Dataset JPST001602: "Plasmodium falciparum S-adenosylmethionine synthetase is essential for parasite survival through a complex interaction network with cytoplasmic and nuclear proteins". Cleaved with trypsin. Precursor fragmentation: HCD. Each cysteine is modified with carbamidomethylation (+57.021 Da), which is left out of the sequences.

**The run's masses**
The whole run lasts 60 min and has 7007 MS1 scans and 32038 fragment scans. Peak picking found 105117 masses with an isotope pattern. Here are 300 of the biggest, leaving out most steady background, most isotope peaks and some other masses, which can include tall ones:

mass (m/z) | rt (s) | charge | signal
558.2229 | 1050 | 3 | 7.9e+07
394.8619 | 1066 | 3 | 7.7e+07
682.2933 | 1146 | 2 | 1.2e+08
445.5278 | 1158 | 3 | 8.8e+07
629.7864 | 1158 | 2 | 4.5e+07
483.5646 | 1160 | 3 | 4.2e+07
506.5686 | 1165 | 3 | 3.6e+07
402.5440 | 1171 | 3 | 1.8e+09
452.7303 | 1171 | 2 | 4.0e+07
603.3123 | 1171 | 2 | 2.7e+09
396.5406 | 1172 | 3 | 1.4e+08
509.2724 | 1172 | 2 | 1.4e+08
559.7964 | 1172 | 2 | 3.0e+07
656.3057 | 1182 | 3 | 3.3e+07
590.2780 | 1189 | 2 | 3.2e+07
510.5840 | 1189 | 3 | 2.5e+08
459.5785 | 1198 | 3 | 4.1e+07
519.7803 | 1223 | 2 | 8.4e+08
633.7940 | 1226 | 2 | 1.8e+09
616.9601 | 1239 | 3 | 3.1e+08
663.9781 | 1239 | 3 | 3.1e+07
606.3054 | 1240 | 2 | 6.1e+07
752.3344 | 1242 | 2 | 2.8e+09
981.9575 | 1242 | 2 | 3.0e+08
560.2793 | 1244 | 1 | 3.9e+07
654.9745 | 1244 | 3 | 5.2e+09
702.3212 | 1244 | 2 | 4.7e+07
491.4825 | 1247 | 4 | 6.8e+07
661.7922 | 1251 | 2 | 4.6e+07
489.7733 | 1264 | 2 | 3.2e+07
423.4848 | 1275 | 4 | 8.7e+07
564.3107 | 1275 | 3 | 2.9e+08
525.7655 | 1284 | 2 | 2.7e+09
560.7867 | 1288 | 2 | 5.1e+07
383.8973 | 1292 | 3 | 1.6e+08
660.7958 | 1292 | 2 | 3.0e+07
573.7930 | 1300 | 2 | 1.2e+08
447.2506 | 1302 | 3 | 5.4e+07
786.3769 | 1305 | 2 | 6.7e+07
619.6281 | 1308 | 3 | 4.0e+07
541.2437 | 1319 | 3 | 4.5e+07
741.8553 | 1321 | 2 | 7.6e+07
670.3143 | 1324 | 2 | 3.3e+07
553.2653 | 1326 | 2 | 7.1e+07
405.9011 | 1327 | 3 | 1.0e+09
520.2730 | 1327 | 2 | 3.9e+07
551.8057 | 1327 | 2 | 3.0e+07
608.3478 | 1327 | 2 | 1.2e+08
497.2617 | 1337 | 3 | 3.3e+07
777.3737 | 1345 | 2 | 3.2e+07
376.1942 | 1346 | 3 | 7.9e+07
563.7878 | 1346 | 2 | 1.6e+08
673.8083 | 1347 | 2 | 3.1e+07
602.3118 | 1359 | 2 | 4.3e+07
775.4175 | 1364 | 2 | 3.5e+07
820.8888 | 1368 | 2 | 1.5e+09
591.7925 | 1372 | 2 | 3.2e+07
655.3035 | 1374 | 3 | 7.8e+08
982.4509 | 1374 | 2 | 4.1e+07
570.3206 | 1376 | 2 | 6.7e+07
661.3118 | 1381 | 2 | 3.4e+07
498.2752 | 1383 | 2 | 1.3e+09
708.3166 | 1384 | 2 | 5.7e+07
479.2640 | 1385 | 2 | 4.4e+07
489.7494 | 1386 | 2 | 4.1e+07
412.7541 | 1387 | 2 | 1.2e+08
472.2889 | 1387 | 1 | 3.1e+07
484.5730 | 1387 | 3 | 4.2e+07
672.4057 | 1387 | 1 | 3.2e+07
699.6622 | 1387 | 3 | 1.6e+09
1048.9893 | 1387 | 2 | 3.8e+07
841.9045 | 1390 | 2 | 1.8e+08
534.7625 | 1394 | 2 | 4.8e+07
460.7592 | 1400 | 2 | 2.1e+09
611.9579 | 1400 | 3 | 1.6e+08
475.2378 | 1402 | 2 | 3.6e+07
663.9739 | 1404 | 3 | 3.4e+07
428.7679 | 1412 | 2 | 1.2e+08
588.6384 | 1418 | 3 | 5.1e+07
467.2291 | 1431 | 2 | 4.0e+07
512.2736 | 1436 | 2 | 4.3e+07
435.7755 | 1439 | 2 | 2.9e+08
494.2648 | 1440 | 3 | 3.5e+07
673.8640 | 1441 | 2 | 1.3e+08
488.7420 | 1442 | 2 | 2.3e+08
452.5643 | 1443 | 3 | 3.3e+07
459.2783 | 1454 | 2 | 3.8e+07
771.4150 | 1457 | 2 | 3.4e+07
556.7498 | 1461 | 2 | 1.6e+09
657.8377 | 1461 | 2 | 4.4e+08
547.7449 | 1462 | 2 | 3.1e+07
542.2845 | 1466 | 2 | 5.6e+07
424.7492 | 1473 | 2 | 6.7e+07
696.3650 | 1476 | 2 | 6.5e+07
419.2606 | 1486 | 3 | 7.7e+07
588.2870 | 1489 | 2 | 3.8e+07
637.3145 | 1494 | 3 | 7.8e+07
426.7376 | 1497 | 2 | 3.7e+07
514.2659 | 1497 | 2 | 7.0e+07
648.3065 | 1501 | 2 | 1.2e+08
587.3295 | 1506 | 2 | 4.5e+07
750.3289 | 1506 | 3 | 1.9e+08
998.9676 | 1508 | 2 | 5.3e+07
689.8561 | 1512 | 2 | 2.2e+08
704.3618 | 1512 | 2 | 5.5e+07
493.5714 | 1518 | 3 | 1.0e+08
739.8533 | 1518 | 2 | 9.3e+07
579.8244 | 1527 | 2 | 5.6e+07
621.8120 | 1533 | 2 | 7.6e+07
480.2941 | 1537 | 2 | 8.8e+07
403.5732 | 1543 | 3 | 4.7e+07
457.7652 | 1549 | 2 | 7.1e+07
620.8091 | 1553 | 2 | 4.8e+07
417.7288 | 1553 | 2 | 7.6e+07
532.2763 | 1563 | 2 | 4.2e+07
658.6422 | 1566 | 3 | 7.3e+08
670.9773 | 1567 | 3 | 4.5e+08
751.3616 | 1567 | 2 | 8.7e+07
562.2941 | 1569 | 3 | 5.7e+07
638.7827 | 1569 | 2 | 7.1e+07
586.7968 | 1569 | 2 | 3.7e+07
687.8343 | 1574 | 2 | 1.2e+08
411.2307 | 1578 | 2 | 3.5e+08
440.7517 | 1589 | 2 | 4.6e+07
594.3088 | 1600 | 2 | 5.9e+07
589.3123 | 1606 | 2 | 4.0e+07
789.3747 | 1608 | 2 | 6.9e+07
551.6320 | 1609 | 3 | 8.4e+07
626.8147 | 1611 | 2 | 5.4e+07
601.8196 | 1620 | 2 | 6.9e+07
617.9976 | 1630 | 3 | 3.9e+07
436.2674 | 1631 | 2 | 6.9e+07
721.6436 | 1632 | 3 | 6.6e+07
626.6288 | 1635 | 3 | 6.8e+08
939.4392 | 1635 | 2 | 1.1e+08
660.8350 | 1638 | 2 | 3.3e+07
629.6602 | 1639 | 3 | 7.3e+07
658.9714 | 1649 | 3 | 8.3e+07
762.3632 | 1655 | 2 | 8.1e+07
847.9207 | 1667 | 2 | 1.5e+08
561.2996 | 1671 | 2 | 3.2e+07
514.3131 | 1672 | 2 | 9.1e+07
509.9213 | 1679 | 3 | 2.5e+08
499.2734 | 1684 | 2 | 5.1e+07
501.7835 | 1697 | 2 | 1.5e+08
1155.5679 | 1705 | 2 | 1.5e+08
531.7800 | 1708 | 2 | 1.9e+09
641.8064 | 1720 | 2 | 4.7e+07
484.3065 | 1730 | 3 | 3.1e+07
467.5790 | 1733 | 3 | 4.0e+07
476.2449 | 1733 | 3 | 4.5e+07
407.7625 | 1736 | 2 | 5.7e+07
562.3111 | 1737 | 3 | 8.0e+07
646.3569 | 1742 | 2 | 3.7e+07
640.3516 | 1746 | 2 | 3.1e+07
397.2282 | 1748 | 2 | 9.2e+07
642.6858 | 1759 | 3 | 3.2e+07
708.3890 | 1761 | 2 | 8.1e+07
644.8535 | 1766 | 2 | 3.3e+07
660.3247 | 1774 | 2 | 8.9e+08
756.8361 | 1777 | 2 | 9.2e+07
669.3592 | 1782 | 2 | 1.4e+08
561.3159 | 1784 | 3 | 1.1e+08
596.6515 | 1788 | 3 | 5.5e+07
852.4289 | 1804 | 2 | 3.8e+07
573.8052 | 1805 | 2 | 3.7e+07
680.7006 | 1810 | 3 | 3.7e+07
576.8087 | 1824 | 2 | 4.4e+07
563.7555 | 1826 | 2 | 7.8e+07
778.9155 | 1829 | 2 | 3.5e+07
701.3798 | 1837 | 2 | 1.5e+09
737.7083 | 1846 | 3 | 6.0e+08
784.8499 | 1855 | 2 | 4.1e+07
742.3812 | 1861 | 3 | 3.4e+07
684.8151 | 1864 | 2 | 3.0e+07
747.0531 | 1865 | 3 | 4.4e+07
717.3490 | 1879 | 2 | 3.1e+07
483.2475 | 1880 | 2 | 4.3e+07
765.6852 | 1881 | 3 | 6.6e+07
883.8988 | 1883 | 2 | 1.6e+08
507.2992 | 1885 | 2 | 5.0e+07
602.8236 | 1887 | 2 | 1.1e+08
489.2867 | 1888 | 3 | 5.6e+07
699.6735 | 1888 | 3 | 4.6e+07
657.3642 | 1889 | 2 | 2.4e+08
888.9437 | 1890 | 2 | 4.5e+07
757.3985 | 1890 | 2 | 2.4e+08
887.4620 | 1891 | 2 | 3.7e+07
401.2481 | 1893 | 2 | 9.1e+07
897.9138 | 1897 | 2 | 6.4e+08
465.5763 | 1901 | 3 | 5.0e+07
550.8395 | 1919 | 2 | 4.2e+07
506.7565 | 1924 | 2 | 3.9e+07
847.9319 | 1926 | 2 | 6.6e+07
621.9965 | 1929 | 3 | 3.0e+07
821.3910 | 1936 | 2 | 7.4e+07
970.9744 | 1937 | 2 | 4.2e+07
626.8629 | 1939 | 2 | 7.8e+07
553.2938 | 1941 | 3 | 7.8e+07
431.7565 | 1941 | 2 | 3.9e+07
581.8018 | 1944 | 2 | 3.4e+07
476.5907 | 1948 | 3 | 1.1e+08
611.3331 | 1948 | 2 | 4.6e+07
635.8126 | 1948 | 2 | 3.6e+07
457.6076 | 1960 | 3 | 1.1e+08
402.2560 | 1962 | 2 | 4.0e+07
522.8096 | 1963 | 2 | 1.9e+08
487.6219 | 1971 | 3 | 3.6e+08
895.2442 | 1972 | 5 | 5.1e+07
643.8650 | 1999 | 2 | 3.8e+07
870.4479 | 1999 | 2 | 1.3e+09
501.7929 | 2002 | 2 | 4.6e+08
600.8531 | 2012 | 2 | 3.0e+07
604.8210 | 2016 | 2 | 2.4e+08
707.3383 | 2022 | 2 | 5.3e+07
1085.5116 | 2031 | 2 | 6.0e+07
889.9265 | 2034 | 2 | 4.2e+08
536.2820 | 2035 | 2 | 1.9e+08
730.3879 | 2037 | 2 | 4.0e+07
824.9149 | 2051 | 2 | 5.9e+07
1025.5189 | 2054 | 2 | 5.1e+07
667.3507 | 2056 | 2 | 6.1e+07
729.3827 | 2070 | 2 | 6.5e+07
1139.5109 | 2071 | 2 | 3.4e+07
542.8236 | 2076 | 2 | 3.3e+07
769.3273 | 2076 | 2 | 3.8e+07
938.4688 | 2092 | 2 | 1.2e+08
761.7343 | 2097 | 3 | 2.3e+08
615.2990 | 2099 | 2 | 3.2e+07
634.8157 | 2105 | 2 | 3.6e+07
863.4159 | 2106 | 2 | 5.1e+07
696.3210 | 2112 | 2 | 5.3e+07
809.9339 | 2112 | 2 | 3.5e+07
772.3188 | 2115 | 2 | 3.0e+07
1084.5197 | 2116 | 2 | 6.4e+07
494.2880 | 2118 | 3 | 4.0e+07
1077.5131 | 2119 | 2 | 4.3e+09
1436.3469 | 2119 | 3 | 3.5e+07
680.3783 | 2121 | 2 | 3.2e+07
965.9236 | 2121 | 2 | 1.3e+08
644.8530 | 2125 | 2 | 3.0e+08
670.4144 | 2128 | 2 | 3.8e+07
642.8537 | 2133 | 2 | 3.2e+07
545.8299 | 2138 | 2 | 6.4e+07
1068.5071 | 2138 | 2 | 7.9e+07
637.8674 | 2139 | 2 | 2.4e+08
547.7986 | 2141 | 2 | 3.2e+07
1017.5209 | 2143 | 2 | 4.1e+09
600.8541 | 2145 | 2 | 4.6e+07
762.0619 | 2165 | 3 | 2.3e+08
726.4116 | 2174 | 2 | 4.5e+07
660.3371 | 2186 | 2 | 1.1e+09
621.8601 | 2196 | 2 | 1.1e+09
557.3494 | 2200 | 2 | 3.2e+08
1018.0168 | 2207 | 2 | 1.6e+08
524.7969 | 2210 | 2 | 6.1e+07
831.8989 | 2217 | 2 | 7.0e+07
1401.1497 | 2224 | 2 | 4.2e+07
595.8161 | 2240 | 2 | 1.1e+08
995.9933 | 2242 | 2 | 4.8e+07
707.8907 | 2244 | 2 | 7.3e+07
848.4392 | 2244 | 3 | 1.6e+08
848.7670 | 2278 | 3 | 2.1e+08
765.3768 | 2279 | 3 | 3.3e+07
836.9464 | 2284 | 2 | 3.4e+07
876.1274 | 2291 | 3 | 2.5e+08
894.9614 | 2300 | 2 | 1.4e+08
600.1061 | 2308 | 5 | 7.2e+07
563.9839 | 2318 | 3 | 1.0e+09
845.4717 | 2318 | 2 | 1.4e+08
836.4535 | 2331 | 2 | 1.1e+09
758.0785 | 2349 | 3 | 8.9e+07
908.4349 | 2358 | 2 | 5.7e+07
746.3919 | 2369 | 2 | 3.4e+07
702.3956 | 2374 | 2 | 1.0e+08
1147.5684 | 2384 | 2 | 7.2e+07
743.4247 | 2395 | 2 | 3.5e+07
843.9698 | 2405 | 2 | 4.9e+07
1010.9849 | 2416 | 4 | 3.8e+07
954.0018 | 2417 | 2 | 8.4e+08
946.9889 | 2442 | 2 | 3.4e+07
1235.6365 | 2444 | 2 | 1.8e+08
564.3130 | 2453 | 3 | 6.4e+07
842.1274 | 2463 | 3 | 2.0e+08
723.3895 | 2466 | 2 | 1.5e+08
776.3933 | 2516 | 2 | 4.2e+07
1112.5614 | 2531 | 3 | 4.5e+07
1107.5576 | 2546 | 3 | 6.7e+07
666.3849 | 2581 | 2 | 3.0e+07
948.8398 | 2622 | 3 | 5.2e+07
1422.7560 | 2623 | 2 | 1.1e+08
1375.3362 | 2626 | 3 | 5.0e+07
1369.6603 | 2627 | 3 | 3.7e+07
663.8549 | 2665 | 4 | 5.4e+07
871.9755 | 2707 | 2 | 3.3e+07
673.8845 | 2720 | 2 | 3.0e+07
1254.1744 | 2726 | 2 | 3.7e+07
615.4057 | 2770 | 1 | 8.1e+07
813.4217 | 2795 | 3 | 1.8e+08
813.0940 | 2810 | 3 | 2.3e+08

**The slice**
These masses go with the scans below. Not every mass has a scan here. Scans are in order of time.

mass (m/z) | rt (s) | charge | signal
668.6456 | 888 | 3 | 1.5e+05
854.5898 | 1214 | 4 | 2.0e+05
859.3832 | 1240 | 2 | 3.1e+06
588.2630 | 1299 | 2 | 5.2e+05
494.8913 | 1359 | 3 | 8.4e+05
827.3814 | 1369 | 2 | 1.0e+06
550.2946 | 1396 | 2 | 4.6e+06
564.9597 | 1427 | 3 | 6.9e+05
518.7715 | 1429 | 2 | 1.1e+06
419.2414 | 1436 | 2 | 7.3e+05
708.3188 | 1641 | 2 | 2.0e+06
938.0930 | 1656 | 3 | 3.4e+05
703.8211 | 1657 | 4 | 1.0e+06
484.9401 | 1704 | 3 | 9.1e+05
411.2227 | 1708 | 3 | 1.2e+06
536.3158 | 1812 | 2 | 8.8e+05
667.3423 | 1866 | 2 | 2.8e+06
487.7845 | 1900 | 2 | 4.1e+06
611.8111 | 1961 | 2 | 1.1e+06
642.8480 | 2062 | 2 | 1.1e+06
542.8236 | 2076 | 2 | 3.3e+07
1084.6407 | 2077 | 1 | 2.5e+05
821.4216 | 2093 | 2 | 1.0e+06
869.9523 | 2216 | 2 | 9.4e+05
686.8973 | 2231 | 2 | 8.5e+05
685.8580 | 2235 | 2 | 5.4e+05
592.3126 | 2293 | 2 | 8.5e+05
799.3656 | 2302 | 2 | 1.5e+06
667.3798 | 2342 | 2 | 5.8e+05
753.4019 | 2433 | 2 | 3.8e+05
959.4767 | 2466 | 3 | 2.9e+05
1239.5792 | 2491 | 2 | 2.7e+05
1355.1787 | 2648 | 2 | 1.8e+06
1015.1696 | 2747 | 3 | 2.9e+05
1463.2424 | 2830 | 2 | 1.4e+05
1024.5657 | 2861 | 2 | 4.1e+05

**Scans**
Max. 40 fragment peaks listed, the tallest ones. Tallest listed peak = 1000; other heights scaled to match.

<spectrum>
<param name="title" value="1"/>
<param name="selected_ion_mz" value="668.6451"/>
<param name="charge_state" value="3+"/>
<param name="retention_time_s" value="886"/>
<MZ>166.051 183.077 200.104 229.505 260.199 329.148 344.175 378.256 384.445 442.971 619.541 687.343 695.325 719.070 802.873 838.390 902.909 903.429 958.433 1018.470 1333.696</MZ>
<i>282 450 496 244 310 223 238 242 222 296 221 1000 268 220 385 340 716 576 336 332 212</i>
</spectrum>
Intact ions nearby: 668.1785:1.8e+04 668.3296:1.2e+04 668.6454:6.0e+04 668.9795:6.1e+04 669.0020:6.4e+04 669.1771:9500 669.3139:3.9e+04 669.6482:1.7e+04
Assignments:
b2-NH3+: 183.077
b2+: 200.104
y2+: 260.199
b3+: 329.148
y13++: 695.325
y15++: 802.873
y16++: 838.390
y17++: 902.909
y8+: 903.429
y18-NH3++: 958.433
y9+: 1018.470
Top hit: AQEASQGEGKDEAENAELK
Reliability: 90%

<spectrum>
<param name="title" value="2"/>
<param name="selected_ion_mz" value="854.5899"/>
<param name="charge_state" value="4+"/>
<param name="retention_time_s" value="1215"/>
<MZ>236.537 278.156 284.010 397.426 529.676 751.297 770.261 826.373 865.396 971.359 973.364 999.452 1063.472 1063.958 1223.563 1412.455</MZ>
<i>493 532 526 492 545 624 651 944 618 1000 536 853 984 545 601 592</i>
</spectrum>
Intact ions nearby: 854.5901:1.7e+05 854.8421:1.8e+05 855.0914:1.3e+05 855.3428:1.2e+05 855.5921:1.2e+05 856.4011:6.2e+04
Assignments:
y2+: 278.156
b7+: 770.261
y14++: 826.373
y7+: 865.396
b9+: 971.359
Top hit: DSSHNNDSNCCEDTQDSDINELSNKEEMK
Reliability: 60%
Other candidates: something else 40%

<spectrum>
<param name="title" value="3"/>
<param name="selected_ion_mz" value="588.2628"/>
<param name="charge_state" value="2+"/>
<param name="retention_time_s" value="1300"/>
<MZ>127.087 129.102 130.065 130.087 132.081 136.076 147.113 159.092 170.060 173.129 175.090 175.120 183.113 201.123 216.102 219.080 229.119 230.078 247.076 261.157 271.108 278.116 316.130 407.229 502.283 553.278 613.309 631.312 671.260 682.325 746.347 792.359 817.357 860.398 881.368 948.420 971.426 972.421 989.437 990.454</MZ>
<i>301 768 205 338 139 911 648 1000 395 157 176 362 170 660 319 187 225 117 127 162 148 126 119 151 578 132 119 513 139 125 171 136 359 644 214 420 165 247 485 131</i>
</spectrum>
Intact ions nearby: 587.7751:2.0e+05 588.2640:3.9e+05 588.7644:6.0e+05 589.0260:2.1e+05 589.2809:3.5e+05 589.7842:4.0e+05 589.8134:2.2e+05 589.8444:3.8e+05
Assignments:
imm(W): 159.092
y1+: 175.120
b2+: 316.130
y4+: 502.283
y5-H2O+: 613.309
y6+: 746.347
y7+: 860.398
y8-H2O+: 971.426
y8-NH3+: 972.421
y8+: 989.437
Top hit: WENDEPVMR
Reliability: 99%

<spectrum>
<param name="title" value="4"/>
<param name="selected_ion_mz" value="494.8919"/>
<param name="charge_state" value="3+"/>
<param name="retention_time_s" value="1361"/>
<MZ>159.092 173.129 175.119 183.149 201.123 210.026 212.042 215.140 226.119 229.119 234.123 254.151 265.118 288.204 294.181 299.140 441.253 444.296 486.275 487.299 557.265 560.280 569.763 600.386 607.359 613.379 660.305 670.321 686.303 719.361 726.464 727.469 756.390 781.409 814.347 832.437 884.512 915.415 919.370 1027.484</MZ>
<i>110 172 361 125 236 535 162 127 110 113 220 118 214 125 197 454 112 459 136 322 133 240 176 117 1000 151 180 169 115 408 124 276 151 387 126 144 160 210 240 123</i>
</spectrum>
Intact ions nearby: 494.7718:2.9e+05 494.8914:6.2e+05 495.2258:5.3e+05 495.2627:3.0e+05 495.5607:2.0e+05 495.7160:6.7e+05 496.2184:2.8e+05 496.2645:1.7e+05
Assignments:
y2+: 294.181
a2+: 299.140
y3+: 441.253
y9-H2O++: 569.763
y10++: 660.305
y5+: 670.321
y8+: 1027.484
Top hit: YYEDNKNDFFK
Reliability: 99%

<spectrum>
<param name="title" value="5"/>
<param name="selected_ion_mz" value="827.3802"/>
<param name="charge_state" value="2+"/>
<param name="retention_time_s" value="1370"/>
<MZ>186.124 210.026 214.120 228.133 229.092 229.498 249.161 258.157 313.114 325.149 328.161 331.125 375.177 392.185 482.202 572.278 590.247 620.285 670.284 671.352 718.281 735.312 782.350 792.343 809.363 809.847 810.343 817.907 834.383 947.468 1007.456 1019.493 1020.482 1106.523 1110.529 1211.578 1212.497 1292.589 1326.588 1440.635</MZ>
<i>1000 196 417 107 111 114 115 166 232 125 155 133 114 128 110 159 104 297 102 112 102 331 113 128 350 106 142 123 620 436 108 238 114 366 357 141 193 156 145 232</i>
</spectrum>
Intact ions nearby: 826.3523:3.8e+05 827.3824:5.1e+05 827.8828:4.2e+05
Assignments:
a2+: 186.124
b2+: 214.120
int NN: 229.092
int NDT-H2O: 313.114
b3+: 328.161
int NDT: 331.125
y5+: 620.285
y6-NH3+: 718.281
y6+: 735.312
y7+: 834.383
y8+: 947.468
y9+: 1110.529
y10+: 1211.578
Top hit: NVNDTYIVDNNNMK
Reliability: 99%

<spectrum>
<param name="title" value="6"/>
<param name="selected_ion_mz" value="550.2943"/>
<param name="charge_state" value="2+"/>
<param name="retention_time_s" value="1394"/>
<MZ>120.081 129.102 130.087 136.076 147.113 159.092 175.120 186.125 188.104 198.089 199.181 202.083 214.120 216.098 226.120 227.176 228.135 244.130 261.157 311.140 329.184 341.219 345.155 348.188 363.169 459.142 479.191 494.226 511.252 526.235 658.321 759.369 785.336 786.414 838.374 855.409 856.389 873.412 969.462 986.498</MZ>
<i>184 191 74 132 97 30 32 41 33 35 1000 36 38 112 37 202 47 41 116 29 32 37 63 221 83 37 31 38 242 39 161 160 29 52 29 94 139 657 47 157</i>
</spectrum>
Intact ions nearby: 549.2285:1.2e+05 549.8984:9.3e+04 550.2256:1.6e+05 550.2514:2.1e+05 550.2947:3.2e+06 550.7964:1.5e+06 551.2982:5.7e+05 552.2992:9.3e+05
Assignments: no ion series assigned
Top hit: no peptide assigned

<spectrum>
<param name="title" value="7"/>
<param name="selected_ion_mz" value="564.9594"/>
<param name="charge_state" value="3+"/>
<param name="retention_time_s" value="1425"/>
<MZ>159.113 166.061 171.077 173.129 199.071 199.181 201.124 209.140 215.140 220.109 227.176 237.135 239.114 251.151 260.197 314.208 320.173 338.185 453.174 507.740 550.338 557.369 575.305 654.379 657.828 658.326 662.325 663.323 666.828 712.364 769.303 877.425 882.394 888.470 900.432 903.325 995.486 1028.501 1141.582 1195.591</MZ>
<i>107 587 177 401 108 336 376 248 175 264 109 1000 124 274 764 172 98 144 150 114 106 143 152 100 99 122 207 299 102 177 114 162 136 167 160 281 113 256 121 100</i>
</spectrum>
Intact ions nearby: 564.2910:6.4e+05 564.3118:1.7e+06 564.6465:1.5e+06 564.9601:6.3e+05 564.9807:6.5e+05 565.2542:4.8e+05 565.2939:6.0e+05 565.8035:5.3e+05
Assignments:
b2-H2O+: 199.071
y2+: 260.197
Top hit: ESNDGNTPHASPLIIK
Reliability: 60%
Other candidates: something else 40%
Likely interfering peptide: VHTVLISTQHAEDIK, charge 3, m/z 564.31; its peaks: b2+ 237.135, b3+ 338.185, b5+ 550.338, y5+ 575.305, y6+ 712.364, y9+ 1028.501, y10+ 1141.582

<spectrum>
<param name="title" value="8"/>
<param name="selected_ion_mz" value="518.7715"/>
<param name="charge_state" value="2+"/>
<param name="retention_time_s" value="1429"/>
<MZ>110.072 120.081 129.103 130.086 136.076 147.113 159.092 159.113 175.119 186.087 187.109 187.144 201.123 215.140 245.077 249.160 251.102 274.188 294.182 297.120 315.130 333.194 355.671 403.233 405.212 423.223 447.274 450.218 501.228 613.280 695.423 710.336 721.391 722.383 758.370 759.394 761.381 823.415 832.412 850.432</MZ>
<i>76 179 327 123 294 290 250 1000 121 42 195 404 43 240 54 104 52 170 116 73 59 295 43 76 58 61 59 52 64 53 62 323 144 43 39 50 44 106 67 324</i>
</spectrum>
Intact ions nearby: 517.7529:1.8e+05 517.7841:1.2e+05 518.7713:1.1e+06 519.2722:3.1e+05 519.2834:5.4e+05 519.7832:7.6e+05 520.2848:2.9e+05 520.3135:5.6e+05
Assignments:
imm(F): 120.081
y1-H2O+: 129.103
y1-NH3+: 130.086
y1+: 147.113
a2+: 159.113
int GQ: 186.087
b2+: 187.109
y2+: 294.182
int EGQ-H2O: 297.120
int EGQ: 315.130
y3-H2O+: 405.212
y3+: 423.223
b5+: 501.228
y6+: 721.391
y7-H2O+: 832.412
y7+: 850.432
Top hit: SVEGQLEFK
Reliability: 99%

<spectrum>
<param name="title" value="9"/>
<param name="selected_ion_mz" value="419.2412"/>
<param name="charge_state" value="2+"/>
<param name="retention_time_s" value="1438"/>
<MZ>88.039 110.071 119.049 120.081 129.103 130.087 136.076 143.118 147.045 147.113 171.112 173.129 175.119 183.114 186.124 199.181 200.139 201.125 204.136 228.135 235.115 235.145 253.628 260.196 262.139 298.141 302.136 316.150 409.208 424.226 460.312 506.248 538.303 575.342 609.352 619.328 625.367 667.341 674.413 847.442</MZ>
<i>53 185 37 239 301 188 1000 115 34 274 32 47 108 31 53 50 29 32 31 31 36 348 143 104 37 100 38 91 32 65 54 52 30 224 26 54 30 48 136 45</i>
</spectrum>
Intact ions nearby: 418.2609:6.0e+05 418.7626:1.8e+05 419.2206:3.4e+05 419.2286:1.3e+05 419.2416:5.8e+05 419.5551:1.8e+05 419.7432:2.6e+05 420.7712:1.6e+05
Assignments:
imm(D): 88.039
y1-H2O+: 129.103
y1-NH3+: 130.087
imm(Y): 136.076
y1+: 147.113
int SL-CO: 173.129
int SL-H2O: 183.114
int SL: 201.125
a2+: 235.145
y2+: 260.196
int DSL-H2O: 298.141
int VDS: 302.136
int DSL: 316.150
y4+: 460.312
y5+: 575.342
y6+: 674.413
Top hit: YVDSLIK
Reliability: 90%

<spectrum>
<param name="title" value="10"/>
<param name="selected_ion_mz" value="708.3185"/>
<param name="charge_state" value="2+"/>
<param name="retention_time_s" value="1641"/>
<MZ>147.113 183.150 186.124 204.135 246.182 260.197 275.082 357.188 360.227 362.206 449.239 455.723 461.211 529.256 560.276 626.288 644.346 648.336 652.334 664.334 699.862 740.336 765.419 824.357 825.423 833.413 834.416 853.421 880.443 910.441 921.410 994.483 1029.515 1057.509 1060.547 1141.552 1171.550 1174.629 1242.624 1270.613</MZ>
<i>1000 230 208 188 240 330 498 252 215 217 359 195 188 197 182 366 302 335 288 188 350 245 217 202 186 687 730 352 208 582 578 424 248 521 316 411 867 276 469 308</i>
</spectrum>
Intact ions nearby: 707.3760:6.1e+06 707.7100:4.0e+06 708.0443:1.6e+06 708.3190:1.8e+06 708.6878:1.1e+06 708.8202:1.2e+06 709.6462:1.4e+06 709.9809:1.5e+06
Assignments:
y1+: 147.113
y2+: 260.197
b2+: 275.082
y5+: 652.334
y6+: 765.419
y7+: 880.443
y8+: 994.483
y9+: 1141.552
Top hit: NCFNDLNYDIK
Reliability: 99%

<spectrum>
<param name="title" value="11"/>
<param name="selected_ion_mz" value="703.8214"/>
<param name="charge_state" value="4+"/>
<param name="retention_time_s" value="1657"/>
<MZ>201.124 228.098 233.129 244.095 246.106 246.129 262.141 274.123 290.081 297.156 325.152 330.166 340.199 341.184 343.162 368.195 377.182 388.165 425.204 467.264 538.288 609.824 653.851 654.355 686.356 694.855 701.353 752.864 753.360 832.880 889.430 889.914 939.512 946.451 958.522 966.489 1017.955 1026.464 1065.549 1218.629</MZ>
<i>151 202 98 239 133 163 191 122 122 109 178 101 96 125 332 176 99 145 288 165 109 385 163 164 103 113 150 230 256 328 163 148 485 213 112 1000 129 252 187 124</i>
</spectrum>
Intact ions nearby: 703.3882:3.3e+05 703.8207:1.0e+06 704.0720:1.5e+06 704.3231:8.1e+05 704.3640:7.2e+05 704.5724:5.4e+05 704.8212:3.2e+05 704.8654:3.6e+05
Assignments:
b3-H2O+: 228.098
b3+: 246.106
y2+: 262.141
int SLE: 330.166
b4-H2O+: 341.184
int ICN: 388.165
y3+: 425.204
y4+: 538.288
y5+: 701.353
y12++: 752.864
y12++ isotope: 753.360
y13++: 832.880
y14++: 889.430
y15++: 946.451
y16-NH3++: 1017.955
y16++: 1026.464
y8+: 1065.549
Top hit: SASLECICNLCSQSHVHQYIYDK
Reliability: 99%

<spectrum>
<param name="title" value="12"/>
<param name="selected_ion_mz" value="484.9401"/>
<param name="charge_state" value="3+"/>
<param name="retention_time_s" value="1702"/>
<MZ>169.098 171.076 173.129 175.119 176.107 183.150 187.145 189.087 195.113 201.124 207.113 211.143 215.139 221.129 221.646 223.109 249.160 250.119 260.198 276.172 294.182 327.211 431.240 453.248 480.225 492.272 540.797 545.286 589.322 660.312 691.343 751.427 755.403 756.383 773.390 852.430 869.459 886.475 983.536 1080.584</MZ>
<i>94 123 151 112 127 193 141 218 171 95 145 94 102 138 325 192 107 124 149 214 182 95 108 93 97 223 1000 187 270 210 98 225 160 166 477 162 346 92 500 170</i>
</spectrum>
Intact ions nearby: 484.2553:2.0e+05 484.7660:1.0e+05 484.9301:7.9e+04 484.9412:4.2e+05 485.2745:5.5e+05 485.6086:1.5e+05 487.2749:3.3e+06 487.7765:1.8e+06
Assignments:
int PI-CO: 183.150
int PP: 195.113
int PI: 211.143
b2+: 276.172
y2+: 294.182
y3+: 431.240
b4-NH3+: 453.248
int LDNH: 480.225
y8++: 492.272
y9++: 540.797
y4+: 545.286
y10++: 589.322
y5+: 660.312
y6+: 773.390
y7-NH3+: 869.459
y7+: 886.475
y8+: 983.536
y9+: 1080.584
Top hit: FKPPPILDNHFK
Reliability: 99%

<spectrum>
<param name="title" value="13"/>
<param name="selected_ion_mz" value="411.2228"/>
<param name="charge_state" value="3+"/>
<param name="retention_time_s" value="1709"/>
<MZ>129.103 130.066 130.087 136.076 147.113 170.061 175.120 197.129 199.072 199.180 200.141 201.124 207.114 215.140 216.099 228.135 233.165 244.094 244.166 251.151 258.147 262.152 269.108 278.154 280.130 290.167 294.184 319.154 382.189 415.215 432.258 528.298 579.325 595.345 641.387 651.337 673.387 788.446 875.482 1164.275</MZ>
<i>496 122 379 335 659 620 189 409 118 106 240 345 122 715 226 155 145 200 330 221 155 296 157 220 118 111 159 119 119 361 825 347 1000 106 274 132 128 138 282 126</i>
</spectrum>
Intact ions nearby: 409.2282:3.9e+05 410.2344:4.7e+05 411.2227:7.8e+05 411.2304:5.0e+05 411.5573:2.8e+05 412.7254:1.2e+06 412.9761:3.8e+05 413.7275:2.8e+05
Assignments:
y1-H2O+: 129.103
y1-NH3+: 130.087
y1+: 147.113
a2+: 200.141
b2+: 228.135
y2+: 278.154
int IHM: 382.189
y3+: 415.215
y4+: 528.298
y5+: 641.387
y6+: 788.446
y7+: 875.482
Top hit: INESFIIHMK
Reliability: 99%

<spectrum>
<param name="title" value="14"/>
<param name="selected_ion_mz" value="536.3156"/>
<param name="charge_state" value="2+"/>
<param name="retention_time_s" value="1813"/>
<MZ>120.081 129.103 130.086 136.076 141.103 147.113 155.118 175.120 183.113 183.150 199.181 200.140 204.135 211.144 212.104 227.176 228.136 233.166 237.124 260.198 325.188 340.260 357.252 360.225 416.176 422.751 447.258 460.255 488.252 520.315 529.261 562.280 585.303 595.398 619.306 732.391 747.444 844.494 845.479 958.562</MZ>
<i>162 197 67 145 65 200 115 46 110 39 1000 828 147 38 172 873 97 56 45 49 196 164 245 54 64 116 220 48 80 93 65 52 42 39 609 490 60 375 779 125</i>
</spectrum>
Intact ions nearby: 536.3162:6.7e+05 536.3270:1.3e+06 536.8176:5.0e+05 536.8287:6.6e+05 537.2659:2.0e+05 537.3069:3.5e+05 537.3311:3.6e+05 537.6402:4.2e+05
Assignments:
y1-H2O+: 129.103
y1-NH3+: 130.086
imm(Y): 136.076
y1+: 147.113
a2+: 200.140
b2+: 228.136
y2+: 260.198
b3+: 325.188
y3+: 357.252
y7++: 422.751
int PNIY: 488.252
y4+: 520.315
int PNIYP: 585.303
y6+: 747.444
y7+: 844.494
Top hit: NIPNIYPIK
Reliability: 99%

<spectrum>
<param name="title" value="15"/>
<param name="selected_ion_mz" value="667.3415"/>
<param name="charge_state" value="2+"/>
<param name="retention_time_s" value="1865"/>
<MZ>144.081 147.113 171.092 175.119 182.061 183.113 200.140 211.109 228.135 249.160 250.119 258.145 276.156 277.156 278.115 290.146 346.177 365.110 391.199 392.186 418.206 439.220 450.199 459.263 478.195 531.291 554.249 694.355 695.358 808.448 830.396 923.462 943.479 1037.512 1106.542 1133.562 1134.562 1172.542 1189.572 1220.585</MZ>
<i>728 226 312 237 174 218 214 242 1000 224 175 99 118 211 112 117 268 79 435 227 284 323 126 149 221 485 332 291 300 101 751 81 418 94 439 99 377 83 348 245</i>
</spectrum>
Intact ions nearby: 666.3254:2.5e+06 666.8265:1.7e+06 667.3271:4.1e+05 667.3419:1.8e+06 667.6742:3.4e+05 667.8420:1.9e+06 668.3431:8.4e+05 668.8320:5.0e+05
Assignments:
y1+: 147.113
a2+: 200.140
b2-NH3+: 211.109
b2+: 228.135
int YL-CO: 249.160
int NY-CO: 250.119
y2-H2O+: 258.145
y2+: 276.156
int YL: 277.156
int NY: 278.115
b3+: 391.199
int YLD: 392.186
y3+: 439.220
y4+: 554.249
y6+: 830.396
y7+: 943.479
y8+: 1106.542
y9+: 1220.585
Top hit: INYLYLDYEK
Reliability: 99%

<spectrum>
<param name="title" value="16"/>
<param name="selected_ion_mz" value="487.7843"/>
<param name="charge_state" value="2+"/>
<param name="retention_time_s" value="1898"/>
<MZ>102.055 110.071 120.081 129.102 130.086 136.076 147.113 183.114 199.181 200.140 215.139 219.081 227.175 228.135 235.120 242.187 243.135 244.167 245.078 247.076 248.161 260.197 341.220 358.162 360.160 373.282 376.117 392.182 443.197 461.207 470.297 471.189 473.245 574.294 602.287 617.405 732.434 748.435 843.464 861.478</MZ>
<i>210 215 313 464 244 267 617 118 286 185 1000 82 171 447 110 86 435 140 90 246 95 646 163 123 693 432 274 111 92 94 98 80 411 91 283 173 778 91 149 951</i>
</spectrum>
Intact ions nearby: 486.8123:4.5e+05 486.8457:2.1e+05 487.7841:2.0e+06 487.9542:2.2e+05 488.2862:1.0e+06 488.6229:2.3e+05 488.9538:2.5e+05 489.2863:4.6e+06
Assignments:
imm(E): 102.055
y1-H2O+: 129.102
y1-NH3+: 130.086
y1+: 147.113
int IL-CO: 199.181
a2+: 215.139
int DM-CO: 219.081
int IL: 227.175
y2-H2O+: 242.187
b2+: 243.135
int ED: 245.078
int DM: 247.076
y2+: 260.197
b3+: 358.162
int DMI: 360.160
y3+: 373.282
int EDM: 376.117
b4-H2O+: 471.189
int DMIL: 473.245
a5+: 574.294
b5+: 602.287
y5+: 617.405
y6+: 732.434
y7-H2O+: 843.464
y7+: 861.478
Top hit: IEDMILIK
Reliability: 99%

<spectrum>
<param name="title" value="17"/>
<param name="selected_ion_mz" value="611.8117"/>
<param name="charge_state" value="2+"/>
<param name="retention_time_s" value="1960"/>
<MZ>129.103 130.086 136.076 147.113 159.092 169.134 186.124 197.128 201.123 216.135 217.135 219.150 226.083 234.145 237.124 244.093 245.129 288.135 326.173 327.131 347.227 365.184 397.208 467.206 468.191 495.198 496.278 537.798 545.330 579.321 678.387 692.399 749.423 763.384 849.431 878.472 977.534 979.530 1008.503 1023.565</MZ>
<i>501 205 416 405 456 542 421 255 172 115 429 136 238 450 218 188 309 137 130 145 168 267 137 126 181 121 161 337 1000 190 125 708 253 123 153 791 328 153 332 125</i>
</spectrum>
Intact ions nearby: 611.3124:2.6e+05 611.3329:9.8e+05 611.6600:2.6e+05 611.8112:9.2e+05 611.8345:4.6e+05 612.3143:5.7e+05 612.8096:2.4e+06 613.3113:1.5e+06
Assignments:
y1-H2O+: 129.103
y1-NH3+: 130.086
y1+: 147.113
imm(W): 159.092
int LS: 201.123
y2-H2O+: 216.135
int FP-CO: 217.135
b2-H2O+: 226.083
y2+: 234.145
b2+: 244.093
int FP: 245.129
int TW: 288.135
b3-H2O+: 327.131
y3+: 347.227
y5+: 545.330
y6+: 692.399
y7+: 878.472
y8+: 979.530
Top hit: ENTWFPTLSK
Reliability: 99%

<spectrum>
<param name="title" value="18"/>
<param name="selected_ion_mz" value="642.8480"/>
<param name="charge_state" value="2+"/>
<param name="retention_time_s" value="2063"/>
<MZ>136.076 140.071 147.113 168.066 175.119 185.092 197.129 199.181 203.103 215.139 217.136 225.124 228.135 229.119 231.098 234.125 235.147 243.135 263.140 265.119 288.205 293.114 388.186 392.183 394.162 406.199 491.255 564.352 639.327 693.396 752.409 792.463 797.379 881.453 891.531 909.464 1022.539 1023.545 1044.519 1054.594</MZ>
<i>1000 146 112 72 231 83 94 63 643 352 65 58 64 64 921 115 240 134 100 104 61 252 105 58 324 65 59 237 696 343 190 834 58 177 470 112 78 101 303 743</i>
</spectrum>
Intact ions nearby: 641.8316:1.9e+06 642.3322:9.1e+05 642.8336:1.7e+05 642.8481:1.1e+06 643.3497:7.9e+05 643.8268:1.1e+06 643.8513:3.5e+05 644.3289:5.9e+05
Assignments:
imm(Y): 136.076
y1+: 175.119
a2+: 203.103
int VE: 229.119
b2+: 231.098
int YV-CO: 235.147
int YV: 263.140
int EY-CO: 265.119
y2+: 288.205
int EY: 293.114
int EYV: 392.183
b3+: 394.162
int EYVV: 491.255
y4+: 564.352
y5+: 693.396
y6+: 792.463
y7+: 891.531
y8+: 1054.594
Top hit: TEYVVEYIIR
Reliability: 99%
Likely interfering peptide: EIYELPFYGR, charge 2, m/z 643.83; its peaks: b2+ 243.135, b3+ 406.199, y5+ 639.327, y6+ 752.409, y7+ 881.453, y8+ 1044.519

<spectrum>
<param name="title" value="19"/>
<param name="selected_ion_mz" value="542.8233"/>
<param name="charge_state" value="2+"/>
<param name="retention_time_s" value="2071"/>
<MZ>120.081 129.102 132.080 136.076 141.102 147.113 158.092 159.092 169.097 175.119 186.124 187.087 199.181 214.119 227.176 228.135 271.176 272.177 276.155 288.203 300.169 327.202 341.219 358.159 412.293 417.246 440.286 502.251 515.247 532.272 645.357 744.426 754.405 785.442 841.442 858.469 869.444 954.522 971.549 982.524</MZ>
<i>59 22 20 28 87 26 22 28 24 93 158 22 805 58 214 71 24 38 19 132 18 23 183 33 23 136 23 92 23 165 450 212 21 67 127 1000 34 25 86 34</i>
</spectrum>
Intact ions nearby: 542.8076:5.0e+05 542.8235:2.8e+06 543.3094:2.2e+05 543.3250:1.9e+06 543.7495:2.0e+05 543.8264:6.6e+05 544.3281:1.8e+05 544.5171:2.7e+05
Assignments:
y1-NH3+: 158.092
y1+: 175.119
int NV-CO: 186.124
a2+: 199.181
int NV: 214.119
b2+: 227.176
int IN: 228.135
y2-NH3+: 271.176
y2+: 288.203
int INV: 327.202
b3+: 341.219
int IDE: 358.159
a4+: 412.293
y3+: 417.246
b4+: 440.286
y4-NH3+: 515.247
y4+: 532.272
y5+: 645.357
y6+: 744.426
y7-NH3+: 841.442
y7+: 858.469
y8-NH3+: 954.522
y8+: 971.549
Top hit: LINVIDELR
Reliability: 99%

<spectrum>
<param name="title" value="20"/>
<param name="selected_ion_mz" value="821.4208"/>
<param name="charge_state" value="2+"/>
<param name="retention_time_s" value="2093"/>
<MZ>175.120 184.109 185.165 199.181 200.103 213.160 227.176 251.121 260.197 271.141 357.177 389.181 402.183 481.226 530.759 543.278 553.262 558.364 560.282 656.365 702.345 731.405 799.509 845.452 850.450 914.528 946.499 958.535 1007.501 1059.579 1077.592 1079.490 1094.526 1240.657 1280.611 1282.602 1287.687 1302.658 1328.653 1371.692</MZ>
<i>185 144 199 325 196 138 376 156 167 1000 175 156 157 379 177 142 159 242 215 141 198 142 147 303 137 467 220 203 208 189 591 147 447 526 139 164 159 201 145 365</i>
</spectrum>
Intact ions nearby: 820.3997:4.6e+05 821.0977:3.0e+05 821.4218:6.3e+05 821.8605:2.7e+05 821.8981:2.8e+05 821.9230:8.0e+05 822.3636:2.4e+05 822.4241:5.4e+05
Assignments:
y2+: 260.197
b3+: 271.141
int DQI: 357.177
b4+: 402.183
y5+: 558.364
y7+: 799.509
y8+: 914.528
y9-H2O+: 1059.579
y9+: 1077.592
y10+: 1240.657
y11+: 1371.692
Top hit: AAQMYYDQINAILK
Reliability: 99%

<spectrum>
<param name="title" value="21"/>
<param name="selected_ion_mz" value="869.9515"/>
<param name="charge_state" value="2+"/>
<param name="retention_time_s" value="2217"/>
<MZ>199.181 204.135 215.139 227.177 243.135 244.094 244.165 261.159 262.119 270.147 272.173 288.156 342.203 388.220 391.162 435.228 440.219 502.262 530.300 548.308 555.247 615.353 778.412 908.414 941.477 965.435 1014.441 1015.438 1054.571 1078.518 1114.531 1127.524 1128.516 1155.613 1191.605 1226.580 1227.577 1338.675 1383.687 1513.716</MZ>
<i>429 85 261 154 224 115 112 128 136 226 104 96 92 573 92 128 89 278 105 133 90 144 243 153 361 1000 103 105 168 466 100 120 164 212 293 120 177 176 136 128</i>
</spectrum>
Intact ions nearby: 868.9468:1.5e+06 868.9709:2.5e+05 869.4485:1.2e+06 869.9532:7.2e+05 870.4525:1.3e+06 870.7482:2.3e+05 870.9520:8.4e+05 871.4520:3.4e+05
Assignments:
int GGE: 244.094
b3-H2O+: 270.147
y2+: 272.173
b3+: 288.156
int SSLF: 435.228
b5-H2O+: 530.300
b5+: 548.308
y8+: 908.414
y9+: 965.435
y10+: 1078.518
y11+: 1191.605
y12+: 1338.675
Top hit: ISSLFLIGGEEGTYPR
Reliability: 90%

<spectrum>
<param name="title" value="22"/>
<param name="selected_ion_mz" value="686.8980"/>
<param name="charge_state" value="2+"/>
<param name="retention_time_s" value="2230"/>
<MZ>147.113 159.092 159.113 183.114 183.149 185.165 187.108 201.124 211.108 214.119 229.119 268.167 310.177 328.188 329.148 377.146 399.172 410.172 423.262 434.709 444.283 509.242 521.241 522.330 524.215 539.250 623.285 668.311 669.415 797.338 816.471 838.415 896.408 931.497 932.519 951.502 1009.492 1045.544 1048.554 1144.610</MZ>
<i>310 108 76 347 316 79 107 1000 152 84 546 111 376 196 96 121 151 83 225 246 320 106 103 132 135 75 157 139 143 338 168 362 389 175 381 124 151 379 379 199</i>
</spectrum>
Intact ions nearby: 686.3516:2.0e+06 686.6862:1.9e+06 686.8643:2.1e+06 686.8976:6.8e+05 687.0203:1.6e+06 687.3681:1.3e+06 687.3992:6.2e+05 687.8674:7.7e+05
Assignments:
y1+: 147.113
a2+: 201.124
b2-H2O+: 211.108
b2+: 229.119
b3-H2O+: 310.177
b3+: 328.188
b4-H2O+: 423.262
y4+: 444.283
y10+: 932.519
Top hit: IDVIGGGGFIPSIK
Reliability: 90%
Likely interfering peptide: VSCAQHNVLPIGLFDQMK, charge 3, m/z 686.35; its peaks: b2+ 187.108, y4+ 521.241, y5+ 668.311, b7+ 797.338, y7+ 838.415, b8+ 896.408, y8+ 951.502, b9+ 1009.492, y9+ 1048.554

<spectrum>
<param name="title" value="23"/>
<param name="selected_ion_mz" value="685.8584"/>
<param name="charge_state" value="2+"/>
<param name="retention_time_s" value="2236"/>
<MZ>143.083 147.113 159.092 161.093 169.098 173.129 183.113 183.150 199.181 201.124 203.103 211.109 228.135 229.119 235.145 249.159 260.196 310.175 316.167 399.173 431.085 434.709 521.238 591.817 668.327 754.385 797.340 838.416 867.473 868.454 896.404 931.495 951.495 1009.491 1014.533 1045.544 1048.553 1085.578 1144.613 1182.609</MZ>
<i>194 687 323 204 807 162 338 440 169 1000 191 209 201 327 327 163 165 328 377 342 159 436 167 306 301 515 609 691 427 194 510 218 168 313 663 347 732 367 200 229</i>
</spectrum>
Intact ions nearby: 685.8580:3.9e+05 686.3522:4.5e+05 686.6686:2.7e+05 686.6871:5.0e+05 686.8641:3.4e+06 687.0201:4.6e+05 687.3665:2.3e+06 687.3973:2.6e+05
Assignments:
y1+: 147.113
a2+: 161.093
y2+: 260.196
int PAF: 316.167
y10++: 591.817
y6+: 754.385
y7+: 867.473
y8+: 1014.533
y9+: 1085.578
y10+: 1182.609
Top hit: STPAFLYEMALK
Reliability: 99%

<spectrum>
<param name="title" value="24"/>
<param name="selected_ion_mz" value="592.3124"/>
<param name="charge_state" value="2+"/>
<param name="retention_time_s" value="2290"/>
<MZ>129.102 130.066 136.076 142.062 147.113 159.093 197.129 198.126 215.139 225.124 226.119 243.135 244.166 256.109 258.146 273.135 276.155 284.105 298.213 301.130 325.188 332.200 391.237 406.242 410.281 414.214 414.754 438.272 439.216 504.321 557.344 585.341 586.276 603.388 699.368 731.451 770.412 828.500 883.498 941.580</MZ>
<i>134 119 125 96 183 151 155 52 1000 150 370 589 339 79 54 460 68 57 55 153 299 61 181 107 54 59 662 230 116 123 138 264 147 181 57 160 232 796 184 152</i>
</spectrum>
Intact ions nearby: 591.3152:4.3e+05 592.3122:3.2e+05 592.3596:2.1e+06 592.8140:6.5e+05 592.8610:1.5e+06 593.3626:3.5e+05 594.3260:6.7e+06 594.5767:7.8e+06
Assignments:
y1-H2O+: 129.102
imm(Y): 136.076
y1+: 147.113
imm(W): 159.093
y2-H2O+: 258.146
a2+: 273.135
y2+: 276.155
b2-NH3+: 284.105
int IAI: 298.213
b2+: 301.130
int AIF: 332.200
b3+: 414.214
y3+: 439.216
y4+: 586.276
y5+: 699.368
y6+: 770.412
y7+: 883.498
Top hit: NWIAIFYEK
Reliability: 99%
Likely interfering peptide: EILPQVLFPK, charge 2, m/z 592.36; its peaks: b2+ 243.135, y2+ 244.166, y3+ 391.237, y4+ 504.321, y5+ 603.388, y7+ 828.500, y8+ 941.580

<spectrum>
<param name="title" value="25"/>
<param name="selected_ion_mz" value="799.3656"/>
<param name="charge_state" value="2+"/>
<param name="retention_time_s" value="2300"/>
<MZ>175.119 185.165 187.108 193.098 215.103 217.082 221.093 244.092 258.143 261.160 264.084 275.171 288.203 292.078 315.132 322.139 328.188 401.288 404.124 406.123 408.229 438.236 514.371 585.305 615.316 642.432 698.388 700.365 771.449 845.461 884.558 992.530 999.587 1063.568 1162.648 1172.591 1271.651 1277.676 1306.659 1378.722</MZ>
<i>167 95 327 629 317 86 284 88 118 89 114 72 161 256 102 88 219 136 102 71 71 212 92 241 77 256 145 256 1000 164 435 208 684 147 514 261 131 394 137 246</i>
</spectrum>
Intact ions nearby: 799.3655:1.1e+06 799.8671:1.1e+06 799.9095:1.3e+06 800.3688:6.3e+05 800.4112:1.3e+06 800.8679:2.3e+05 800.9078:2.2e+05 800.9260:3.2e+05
Assignments:
y2-NH3+: 258.143
a2+: 264.084
y2+: 275.171
b2+: 292.078
int NEA: 315.132
int CNE: 404.124
b3+: 406.123
int FFL: 408.229
y3+: 438.236
y4+: 585.305
y5+: 698.388
y6+: 845.461
y7+: 992.530
y8+: 1063.568
y10+: 1306.659
Top hit: MCNEAFFLFYQK
Reliability: 99%
Likely interfering peptide: DVLVDSELLYAYAK, charge 2, m/z 799.92; its peaks: b2+ 215.103, b3+ 328.188, y5+ 615.316, y10+ 1172.591, y11+ 1271.651

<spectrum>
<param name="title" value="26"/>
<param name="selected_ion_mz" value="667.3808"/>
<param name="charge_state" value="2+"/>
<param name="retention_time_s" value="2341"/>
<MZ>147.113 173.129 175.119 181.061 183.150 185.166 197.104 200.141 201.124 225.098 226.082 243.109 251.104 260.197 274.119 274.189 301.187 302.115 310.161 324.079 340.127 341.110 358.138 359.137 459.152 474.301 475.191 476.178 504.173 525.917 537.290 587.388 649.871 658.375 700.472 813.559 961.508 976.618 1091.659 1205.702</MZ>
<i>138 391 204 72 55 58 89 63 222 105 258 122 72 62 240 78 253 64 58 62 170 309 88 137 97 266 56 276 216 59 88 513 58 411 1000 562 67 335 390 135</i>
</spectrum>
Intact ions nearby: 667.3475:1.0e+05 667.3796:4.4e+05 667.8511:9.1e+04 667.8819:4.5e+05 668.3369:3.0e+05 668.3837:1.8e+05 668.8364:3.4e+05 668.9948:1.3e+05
Assignments:
int LS-CO: 173.129
y1+: 175.119
int LS: 201.124
b2-H2O+: 225.098
b2-NH3+: 226.082
b2+: 243.109
y2+: 274.189
b3-H2O+: 340.127
b3-NH3+: 341.110
b3+: 358.138
y4+: 474.301
b4-NH3+: 504.173
y5+: 587.388
precursor-H2O++: 658.375
y6+: 700.472
y7+: 813.559
y8+: 976.618
y9+: 1091.659
y10+: 1205.702
Top hit: QNDYIILSLVR
Reliability: 90%
Other candidates: QNDYILLSLVR 5%

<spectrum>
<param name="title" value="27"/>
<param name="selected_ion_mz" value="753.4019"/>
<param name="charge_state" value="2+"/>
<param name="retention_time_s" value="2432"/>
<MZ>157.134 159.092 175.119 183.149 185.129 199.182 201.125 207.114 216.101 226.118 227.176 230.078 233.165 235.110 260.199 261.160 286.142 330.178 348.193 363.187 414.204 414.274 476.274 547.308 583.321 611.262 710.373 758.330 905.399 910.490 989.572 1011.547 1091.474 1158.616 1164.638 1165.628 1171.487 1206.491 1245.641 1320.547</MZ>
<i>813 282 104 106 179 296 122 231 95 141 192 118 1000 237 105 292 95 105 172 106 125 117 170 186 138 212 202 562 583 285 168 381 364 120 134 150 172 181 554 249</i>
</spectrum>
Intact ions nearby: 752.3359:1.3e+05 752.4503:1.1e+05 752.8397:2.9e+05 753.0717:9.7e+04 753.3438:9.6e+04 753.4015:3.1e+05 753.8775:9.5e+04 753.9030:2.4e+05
Assignments:
a2+: 233.165
b2+: 261.160
b3-H2O+: 330.178
b3+: 348.193
y3+: 363.187
y4+: 476.274
y5+: 547.308
y6+: 710.373
y8+: 910.490
y9+: 1011.547
y10+: 1158.616
y11+: 1245.641
Top hit: IFSFTSLYALSEK
Reliability: 99%

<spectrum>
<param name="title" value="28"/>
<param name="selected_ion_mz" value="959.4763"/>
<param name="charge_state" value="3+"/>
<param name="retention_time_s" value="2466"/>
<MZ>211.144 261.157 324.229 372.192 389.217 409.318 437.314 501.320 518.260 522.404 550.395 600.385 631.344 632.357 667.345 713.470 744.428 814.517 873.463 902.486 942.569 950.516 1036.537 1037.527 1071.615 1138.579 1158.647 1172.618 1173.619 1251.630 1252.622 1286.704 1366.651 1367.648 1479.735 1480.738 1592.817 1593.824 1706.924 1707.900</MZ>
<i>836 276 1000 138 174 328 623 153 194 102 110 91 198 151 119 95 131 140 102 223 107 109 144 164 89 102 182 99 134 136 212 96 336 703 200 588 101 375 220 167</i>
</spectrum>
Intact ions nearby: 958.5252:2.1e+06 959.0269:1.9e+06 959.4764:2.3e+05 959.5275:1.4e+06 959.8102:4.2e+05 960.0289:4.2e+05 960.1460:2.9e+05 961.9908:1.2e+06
Assignments:
y4+: 501.320
y5+: 600.385
b6+: 667.345
y6+: 713.470
y7+: 814.517
y8+: 942.569
y9+: 1071.615
y10+: 1158.647
Top hit: TEHSIVGFDELGGDNFSEQTLVNVLR
Reliability: 90%
Likely interfering peptide: LPLLIDNTYEILEQNK, charge 2, m/z 958.53; its peaks: b2+ 211.144, y2+ 261.157, b3+ 324.229, y3+ 389.217, b4+ 437.314, y4+ 518.260, b5+ 550.395, y5+ 631.344, y6+ 744.428, y8+ 1036.537, b10+ 1172.618, y10+ 1251.630, y11+ 1366.651, y12+ 1479.735, y13+ 1592.817

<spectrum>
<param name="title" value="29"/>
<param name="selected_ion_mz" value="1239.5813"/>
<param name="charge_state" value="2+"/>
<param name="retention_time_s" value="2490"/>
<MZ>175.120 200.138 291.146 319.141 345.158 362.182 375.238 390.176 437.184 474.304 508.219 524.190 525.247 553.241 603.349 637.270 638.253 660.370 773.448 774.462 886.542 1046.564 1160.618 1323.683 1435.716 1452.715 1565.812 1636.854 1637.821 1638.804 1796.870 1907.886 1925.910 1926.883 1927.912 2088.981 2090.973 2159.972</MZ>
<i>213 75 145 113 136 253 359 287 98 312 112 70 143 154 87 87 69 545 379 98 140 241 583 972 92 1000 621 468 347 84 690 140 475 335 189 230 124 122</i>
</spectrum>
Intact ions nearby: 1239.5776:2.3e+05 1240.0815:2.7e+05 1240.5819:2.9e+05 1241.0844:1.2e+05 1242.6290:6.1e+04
Assignments:
y1+: 175.120
a4+: 291.146
b4+: 319.141
int CAL: 345.158
a5+: 362.182
y3+: 375.238
b5+: 390.176
y4+: 474.304
a6+: 525.247
b6+: 553.241
y5+: 603.349
y6+: 660.370
y7+: 773.448
y8+: 886.542
y9+: 1046.564
y10+: 1160.618
y11+: 1323.683
y12-NH3+: 1435.716
y12+: 1452.715
y13+: 1565.812
y14+: 1636.854
y15+: 1796.870
y16-H2O+: 1907.886
y16+: 1925.910
y17+: 2088.981
y18+: 2159.972
Top hit: GGGFAYECALEYNCILGEVSLR
Reliability: 99%

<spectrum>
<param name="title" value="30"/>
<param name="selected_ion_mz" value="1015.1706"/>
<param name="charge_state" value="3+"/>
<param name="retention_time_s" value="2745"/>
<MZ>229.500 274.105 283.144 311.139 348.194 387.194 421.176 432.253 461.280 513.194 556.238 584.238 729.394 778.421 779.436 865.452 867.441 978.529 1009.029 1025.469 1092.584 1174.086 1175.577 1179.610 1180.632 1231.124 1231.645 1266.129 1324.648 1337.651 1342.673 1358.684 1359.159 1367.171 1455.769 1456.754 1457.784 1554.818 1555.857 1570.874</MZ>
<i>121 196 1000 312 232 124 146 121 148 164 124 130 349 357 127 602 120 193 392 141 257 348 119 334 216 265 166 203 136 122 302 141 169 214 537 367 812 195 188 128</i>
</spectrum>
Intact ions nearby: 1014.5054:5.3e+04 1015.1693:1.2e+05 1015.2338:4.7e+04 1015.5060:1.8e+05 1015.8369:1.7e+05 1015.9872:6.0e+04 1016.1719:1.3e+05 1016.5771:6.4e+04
Assignments:
int SDA: 274.105
a2+: 283.144
b2+: 311.139
y4+: 432.253
b4+: 513.194
a5+: 556.238
b5+: 584.238
y8+: 778.421
y9+: 865.452
y10+: 978.529
y19++: 1009.029
y11+: 1092.584
y22++: 1174.086
y12+: 1179.610
y24++: 1266.129
y13-H2O+: 1324.648
y13+: 1342.673
y26-NH3++: 1358.684
y26++: 1367.171
y14+: 1455.769
y15+: 1554.818
Top hit: YFSDAITNDPLDHVLYSNLSGAFASLGR
Reliability: 99%

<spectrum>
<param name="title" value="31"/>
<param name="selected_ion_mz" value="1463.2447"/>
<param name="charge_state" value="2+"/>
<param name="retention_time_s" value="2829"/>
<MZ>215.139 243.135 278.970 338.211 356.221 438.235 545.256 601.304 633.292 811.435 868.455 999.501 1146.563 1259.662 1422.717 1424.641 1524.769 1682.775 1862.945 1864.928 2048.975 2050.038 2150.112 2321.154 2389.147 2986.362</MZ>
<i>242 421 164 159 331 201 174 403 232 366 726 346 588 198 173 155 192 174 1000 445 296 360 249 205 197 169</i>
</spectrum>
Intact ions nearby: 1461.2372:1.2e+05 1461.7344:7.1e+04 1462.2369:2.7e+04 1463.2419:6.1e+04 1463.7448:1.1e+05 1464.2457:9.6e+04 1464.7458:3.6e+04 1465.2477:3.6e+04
Assignments:
a2+: 215.139
b2+: 243.135
b3-H2O+: 338.211
b3+: 356.221
y3+: 438.235
y4+: 601.304
y6+: 811.435
y7+: 868.455
y8+: 999.501
y9+: 1146.563
y10+: 1259.662
y11+: 1422.717
y15+: 1862.945
y17+: 2048.975
y21-H2O+: 2389.147
Top hit: ELLYSGLTGEPLETYIFMGPIYYQK
Reliability: 99%

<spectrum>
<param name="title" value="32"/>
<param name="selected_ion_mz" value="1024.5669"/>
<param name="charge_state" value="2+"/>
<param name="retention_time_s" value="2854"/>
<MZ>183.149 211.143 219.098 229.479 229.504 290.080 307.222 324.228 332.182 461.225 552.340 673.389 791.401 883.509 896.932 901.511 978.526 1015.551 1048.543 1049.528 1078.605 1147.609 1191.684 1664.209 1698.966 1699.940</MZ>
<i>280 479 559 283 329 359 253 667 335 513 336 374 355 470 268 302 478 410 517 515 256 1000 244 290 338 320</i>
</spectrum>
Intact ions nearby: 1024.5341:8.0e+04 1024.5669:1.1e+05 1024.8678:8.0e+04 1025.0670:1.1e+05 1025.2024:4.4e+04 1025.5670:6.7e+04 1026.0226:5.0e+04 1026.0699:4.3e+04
Assignments: no ion series assigned
Top hit: no confident match

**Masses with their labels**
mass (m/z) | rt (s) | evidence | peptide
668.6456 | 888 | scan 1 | AQEASQGEGKDEAENAELK
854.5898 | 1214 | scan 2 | DSSHNNDSNCCEDTQDSDINELSNKEEMK (uncertain)
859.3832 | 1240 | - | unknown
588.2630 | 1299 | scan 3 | WENDEPVMR
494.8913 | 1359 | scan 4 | YYEDNKNDFFK
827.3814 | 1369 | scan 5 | NVNDTYIVDNNNMK
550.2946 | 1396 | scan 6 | unknown
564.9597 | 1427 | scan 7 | ESNDGNTPHASPLIIK (uncertain)
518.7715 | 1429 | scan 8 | SVEGQLEFK
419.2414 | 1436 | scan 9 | YVDSLIK
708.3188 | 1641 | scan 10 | NCFNDLNYDIK
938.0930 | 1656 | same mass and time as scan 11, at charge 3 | SASLECICNLCSQSHVHQYIYDK
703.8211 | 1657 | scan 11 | SASLECICNLCSQSHVHQYIYDK
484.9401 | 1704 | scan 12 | FKPPPILDNHFK
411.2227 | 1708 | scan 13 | INESFIIHMK
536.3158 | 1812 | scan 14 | NIPNIYPIK
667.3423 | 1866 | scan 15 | INYLYLDYEK
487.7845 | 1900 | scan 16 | IEDMILIK
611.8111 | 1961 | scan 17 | ENTWFPTLSK
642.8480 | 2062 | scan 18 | TEYVVEYIIR
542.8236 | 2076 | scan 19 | LINVIDELR
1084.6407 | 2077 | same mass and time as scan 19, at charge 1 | LINVIDELR
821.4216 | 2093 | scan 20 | AAQMYYDQINAILK
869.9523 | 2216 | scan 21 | ISSLFLIGGEEGTYPR
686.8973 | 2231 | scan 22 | IDVIGGGGFIPSIK
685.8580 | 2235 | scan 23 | STPAFLYEMALK
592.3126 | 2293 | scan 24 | NWIAIFYEK
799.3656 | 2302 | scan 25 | MCNEAFFLFYQK
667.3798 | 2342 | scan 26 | QNDYIILSLVR
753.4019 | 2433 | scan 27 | IFSFTSLYALSEK
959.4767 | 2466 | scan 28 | TEHSIVGFDELGGDNFSEQTLVNVLR
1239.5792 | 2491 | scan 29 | GGGFAYECALEYNCILGEVSLR
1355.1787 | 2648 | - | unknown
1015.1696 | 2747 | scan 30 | YFSDAITNDPLDHVLYSNLSGAFASLGR
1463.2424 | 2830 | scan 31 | ELLYSGLTGEPLETYIFMGPIYYQK
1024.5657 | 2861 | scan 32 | unknown